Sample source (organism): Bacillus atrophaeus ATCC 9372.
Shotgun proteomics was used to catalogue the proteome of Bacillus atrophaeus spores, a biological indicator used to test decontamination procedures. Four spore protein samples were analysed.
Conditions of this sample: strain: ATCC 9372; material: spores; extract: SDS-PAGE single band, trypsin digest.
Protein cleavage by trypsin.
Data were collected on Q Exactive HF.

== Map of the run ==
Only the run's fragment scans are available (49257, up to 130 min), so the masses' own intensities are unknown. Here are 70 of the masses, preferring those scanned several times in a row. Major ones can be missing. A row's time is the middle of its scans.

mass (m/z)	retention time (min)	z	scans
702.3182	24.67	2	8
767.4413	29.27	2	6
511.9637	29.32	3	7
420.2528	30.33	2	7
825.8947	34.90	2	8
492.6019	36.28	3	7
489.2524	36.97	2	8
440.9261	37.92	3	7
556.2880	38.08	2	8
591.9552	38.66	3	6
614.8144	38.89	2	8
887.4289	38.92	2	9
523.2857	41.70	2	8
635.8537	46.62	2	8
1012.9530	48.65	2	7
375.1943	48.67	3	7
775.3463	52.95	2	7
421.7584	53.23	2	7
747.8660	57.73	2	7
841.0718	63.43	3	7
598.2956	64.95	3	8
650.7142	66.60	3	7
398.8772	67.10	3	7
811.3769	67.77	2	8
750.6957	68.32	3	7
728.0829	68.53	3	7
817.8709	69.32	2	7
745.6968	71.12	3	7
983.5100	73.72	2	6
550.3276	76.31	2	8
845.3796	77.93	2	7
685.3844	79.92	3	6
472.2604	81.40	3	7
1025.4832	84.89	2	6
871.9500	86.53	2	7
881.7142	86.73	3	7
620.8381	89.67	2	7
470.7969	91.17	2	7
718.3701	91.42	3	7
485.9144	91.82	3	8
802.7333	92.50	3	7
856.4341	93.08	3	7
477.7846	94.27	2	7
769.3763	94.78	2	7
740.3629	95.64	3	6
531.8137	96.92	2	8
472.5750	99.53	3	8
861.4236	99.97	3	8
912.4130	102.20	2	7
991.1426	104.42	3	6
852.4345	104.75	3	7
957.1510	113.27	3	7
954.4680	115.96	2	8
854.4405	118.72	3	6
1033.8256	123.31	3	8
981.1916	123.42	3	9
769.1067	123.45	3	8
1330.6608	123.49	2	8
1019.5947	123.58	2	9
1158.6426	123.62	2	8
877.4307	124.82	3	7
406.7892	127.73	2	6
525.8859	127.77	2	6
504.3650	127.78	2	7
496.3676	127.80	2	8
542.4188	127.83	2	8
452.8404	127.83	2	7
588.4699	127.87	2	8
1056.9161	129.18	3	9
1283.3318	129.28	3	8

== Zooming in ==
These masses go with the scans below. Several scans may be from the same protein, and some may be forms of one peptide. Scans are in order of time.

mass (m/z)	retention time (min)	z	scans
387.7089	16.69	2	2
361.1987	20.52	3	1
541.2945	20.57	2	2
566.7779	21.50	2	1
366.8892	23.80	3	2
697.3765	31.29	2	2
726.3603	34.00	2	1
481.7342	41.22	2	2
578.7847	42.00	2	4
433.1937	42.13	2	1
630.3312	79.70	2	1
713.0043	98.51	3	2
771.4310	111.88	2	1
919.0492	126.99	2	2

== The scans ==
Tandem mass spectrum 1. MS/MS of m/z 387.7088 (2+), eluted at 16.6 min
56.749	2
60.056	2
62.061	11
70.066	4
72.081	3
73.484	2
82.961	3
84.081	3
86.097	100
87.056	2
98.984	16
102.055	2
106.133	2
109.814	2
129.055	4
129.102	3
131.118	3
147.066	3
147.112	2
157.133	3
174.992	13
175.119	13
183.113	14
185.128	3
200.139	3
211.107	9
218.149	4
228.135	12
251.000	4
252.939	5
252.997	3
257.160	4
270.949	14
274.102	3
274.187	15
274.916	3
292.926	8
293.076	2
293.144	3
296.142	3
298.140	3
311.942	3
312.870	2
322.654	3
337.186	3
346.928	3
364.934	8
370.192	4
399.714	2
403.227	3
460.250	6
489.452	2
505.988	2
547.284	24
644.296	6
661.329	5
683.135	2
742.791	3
Best candidate: LNSGEVR, 0.99
Annotation: y1 at 175.119, y2 at 274.187, y3 at 403.227, y4 at 460.250, y5 at 547.284, y6 at 661.329, b2 at 228.135, y2-NH3 at 257.160, y6-NH3 at 644.296, y6-NH3++ at 322.654, b2-NH3 at 211.107, b3-NH3 at 298.140, a2 at 200.139, int(SGE) at 274.102, immonium V at 72.081, immonium L/I at 86.097, immonium N at 87.056, immonium E at 102.055

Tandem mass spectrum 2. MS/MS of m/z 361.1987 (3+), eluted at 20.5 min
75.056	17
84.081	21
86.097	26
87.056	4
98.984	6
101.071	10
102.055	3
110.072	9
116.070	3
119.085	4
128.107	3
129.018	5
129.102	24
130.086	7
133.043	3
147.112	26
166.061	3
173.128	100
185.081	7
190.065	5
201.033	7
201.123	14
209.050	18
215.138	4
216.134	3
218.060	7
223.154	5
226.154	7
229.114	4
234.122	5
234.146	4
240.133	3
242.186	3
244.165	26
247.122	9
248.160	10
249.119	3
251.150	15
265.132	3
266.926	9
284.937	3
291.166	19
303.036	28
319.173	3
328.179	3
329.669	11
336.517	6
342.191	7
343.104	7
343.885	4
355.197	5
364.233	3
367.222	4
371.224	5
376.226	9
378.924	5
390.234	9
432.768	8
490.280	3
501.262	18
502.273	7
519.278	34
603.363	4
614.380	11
Best candidate: GC(cam)LHLKEPK, 0.99
Annotation: y1 at 147.112, y2 at 244.165, y4++ at 251.150, y5 at 614.380, y6++ at 376.226, y7++ at 432.768, y8+++ at 342.191, b2 at 218.060, b6++ at 355.197, y1-H2O at 129.102, y1-NH3 at 130.086, y2-H2O at 226.154, y6-H2O++ at 367.222, a2 at 190.065, int(LHL) at 364.233, immonium K-NH3 at 84.081, immonium L/I at 86.097, immonium E at 102.055, immonium H at 110.072, immonium C(cam) at 133.043

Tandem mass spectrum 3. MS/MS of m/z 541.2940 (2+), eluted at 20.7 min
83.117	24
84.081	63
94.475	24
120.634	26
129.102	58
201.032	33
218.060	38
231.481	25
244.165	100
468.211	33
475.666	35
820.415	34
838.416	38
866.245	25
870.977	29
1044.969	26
Best candidate: GC(cam)LHLKEPK, 0.90
Annotation: y2 at 244.165, b2 at 218.060, b4 at 468.211, b7 at 838.416, y1-H2O at 129.102, b7-H2O at 820.415, immonium K-NH3 at 84.081

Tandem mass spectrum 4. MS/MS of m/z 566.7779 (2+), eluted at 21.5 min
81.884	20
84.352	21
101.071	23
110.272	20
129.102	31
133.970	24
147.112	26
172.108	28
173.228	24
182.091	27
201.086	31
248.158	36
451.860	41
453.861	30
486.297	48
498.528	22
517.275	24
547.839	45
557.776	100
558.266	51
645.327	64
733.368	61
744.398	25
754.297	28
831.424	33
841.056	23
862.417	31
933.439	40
Best candidate: QAAENEEITK, 0.99
Annotation: y1 at 147.112, y2 at 248.158, y6 at 733.368, y8 at 933.439, y1-H2O at 129.102, b2-H2O at 182.091, b7-H2O at 754.297, a1 at 101.071, a2 at 172.108, int(AE) at 201.086

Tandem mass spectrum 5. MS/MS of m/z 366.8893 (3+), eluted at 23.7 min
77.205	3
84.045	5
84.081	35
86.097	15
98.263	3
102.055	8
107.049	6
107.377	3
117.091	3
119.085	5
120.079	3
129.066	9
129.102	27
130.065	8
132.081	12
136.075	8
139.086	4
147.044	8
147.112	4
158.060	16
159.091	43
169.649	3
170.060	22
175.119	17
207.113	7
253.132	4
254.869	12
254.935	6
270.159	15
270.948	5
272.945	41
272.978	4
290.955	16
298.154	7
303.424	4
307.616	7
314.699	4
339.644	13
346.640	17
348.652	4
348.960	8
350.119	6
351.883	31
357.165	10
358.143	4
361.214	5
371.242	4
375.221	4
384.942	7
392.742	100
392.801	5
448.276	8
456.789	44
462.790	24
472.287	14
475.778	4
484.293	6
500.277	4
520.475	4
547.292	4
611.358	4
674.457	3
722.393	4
Best candidate: WKGVRPTVR, 0.99
Annotation: y1 at 175.119, y4 at 472.287, y5++ at 314.699, y7++ at 392.742, y8++ at 456.789, y5-NH3 at 611.358, y8-NH3++ at 448.276, b2-NH3 at 298.154, precursor-NH3+++ at 361.214, immonium K-NH3 at 84.081, immonium W at 159.091

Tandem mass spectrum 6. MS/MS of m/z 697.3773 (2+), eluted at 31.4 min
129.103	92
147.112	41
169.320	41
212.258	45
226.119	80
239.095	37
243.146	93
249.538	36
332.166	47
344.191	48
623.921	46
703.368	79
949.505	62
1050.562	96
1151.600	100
Best candidate: NKTTVFAGQSGVGK, 0.90
Annotation: y1 at 147.112, y8 at 703.368, y10 at 949.505, y11 at 1050.562, y12 at 1151.600, b2 at 243.146, b3 at 344.191, y1-H2O at 129.103, b2-NH3 at 226.119

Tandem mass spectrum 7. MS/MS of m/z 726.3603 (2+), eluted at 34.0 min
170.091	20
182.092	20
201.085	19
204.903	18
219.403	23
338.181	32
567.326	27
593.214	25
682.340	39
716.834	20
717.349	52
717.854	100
Best candidate: QAAENEEITKYR, 0.60
Annotation: y2 at 338.181, y4 at 567.326, b2-H2O at 182.092, precursor-H2O++ at 717.349, precursor-NH3++ at 717.854, int(AE) at 201.085

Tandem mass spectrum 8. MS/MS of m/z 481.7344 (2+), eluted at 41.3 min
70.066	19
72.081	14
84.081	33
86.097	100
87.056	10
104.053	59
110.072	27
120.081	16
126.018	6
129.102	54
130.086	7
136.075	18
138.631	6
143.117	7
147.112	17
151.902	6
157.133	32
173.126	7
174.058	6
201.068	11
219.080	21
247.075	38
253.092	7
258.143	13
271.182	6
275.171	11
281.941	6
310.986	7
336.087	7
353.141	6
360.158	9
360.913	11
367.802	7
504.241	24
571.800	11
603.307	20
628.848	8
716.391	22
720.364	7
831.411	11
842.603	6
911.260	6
Best candidate: MDLVNDQK, 0.99
Annotation: y1 at 147.112, y2 at 275.171, y4 at 504.241, y5 at 603.307, y6 at 716.391, y7 at 831.411, b2 at 247.075, b3 at 360.158, y1-H2O at 129.102, y1-NH3 at 130.086, y2-NH3 at 258.143, a2 at 219.080, immonium V at 72.081, immonium K-NH3 at 84.081, immonium L/I at 86.097, immonium N at 87.056, immonium M at 104.053

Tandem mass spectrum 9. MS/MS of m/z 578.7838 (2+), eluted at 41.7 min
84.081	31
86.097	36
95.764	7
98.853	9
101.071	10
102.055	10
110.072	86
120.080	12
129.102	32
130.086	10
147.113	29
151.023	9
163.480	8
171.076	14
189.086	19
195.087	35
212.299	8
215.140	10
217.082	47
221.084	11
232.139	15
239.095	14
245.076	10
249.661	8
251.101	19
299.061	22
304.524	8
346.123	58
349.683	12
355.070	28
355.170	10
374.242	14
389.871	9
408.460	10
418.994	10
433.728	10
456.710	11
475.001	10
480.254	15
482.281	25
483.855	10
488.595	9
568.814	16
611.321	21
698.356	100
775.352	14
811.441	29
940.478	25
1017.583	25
Best candidate: TDEISEHLGR, 0.99
Annotation: y2 at 232.139, y4 at 482.281, y5 at 611.321, y6 at 698.356, y6++ at 349.683, y7 at 811.441, y8 at 940.478, b2 at 217.082, b3 at 346.123, a2 at 189.086, int(DE) at 245.076, immonium L/I at 86.097, immonium E at 102.055, immonium H at 110.072

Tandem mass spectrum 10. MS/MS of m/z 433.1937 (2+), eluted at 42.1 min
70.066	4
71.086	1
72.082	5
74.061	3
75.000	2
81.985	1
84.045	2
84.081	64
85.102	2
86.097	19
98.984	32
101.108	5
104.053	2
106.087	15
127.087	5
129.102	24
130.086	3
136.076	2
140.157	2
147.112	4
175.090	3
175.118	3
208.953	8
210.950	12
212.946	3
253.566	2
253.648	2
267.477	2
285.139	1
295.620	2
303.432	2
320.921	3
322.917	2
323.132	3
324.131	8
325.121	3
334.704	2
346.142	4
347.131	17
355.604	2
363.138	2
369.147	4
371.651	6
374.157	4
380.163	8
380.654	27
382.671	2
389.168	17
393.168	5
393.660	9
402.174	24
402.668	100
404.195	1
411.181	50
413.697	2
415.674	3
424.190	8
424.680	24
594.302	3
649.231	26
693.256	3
Best candidate: no reliable match

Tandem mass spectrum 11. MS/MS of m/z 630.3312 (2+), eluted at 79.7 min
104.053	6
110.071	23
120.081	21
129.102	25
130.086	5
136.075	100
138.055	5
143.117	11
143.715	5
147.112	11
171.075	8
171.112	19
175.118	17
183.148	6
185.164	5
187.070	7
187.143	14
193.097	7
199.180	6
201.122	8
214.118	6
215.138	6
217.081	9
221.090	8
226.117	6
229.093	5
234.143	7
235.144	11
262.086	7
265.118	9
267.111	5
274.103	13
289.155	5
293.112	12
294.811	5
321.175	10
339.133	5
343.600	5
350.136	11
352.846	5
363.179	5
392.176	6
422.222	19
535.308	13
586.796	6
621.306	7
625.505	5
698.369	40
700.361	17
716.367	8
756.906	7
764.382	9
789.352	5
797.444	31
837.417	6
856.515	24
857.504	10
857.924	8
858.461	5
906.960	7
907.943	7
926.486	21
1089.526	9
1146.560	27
Best candidate: IGYEVYLTSSK, 0.99
Annotation: y1 at 147.112, y2 at 234.143, y3 at 321.175, y4 at 422.222, y5 at 535.308, y6 at 698.369, y7 at 797.444, y8 at 926.486, y10 at 1146.560, b2 at 171.112, y1-H2O at 129.102, y1-NH3 at 130.086, a2 at 143.117, int(LT-CO) at 187.143, int(GY-CO) at 193.097, int(LT) at 215.138, int(GY) at 221.090, int(YE-CO) at 265.118, int(YE) at 293.112, int(GYE) at 350.136, immonium Y at 136.075

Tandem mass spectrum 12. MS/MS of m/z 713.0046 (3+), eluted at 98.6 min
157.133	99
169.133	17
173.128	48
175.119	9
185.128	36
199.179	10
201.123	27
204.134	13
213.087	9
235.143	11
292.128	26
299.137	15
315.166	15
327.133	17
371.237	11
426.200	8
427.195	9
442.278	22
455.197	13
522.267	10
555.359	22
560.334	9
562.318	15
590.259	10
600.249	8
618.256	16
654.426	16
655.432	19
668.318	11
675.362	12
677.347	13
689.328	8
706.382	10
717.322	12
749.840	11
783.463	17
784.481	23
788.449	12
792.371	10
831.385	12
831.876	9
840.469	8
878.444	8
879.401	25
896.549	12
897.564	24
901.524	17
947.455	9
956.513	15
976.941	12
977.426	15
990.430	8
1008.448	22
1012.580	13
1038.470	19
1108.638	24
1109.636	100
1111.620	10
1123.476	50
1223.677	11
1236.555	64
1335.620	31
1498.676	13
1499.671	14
Best candidate: ALSGFYYVLDESDDTKEGK, 0.99
Annotation: y2 at 204.134, y5 at 562.318, y6 at 677.347, y7 at 792.371, y8 at 879.401, y9 at 1008.448, y10 at 1123.476, y11 at 1236.555, y12 at 1335.620, y12++ at 668.318, y13 at 1498.676, y13++ at 749.840, y14++ at 831.385, y17++ at 976.941, y18+++ at 689.328, b2 at 185.128, y3-H2O at 315.166, y9-H2O at 990.430, a2 at 157.133, int(SGF) at 292.128, int(YYV) at 426.200, y13 isotope at 1499.671
Another precursor seems to contribute: AVDHVIAGDC(cam)PVILDAGALTK (3+), giving b5 at 522.267, y7 at 675.362, y8 at 788.449, b10 at 1038.470

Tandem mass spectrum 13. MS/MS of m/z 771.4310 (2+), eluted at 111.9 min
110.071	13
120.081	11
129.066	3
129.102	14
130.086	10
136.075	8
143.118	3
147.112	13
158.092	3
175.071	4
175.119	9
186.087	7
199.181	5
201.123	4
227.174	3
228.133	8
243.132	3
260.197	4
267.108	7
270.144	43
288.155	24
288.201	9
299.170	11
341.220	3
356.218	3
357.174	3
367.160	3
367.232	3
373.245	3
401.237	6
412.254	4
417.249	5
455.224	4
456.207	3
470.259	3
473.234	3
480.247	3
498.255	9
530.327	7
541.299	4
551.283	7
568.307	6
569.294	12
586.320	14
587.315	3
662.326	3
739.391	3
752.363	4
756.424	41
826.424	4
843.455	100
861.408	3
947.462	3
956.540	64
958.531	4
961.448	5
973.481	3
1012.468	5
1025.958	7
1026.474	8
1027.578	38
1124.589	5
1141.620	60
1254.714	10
Best candidate: SSLLNAISPELELR, 0.99
Annotation: y1 at 175.119, y2 at 288.201, y3 at 417.249, y4 at 530.327, y6 at 756.424, y7 at 843.455, y8 at 956.540, y9 at 1027.578, y10 at 1141.620, y11 at 1254.714, b2 at 175.071, b3 at 288.155, b4 at 401.237, b6 at 586.320, y1-NH3 at 158.092, y6-NH3 at 739.391, y7-NH3 at 826.424, y8-NH3++ at 470.259, y10-NH3 at 1124.589, b3-H2O at 270.144, b5-NH3 at 498.255, b6-H2O at 568.307, b6-NH3 at 569.294, a4 at 373.245, int(NA) at 186.087, int(LL-CO) at 199.181, int(SL) at 201.123, int(LL) at 227.174, int(LN) at 228.133, int(EL) at 243.132, int(LNA) at 299.170, int(LLN) at 341.220, int(LEL) at 356.218, int(LLNA) at 412.254

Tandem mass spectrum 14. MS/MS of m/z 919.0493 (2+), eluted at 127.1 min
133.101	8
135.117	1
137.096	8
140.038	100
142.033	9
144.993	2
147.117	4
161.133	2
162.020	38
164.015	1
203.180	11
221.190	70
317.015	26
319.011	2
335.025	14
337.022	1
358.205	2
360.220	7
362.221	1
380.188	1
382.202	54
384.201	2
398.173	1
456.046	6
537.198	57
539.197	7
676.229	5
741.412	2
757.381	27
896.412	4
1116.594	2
Best candidate: no confident match

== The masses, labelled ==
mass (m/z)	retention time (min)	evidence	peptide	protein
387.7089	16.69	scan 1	LNSGEVR	rplB
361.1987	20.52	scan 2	GC(cam)LHLKEPK	rsgA
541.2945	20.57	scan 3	GC(cam)LHLKEPK	rsgA
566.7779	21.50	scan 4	QAAENEEITK	rsgA
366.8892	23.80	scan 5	WKGVRPTVR	rplB
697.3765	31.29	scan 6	NKTTVFAGQSGVGK	rsgA
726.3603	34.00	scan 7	QAAENEEITKYR (uncertain)	rsgA, if the peptide is right
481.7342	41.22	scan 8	MDLVNDQK	rsgA
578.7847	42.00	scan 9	TDEISEHLGR	rsgA
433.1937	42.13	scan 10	not assigned	-
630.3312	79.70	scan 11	IGYEVYLTSSK	rsgA
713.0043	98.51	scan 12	ALSGFYYVLDESDDTKEGK	rsgA
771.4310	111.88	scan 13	SSLLNAISPELELR	rsgA
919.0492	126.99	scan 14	not assigned	-

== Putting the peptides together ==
- Scans 1 and 5: 2 peptides of Large ribosomal subunit protein uL2 (rplB, A0ABN3ZIV0). These scans cover residues 176-182 and 213-221 of its 277 residues.
- Scans 2, 3, 4, 6, 8, 9, 11, 12 and 13: 8 peptides of Small ribosomal subunit biogenesis GTPase RsgA (rsgA, A0ABM5LWA7). These scans cover residues 9-27, 120-127, 142-152, 166-203, 258-266 and 271-280 of its 300 residues. Scan 7 may belong here too.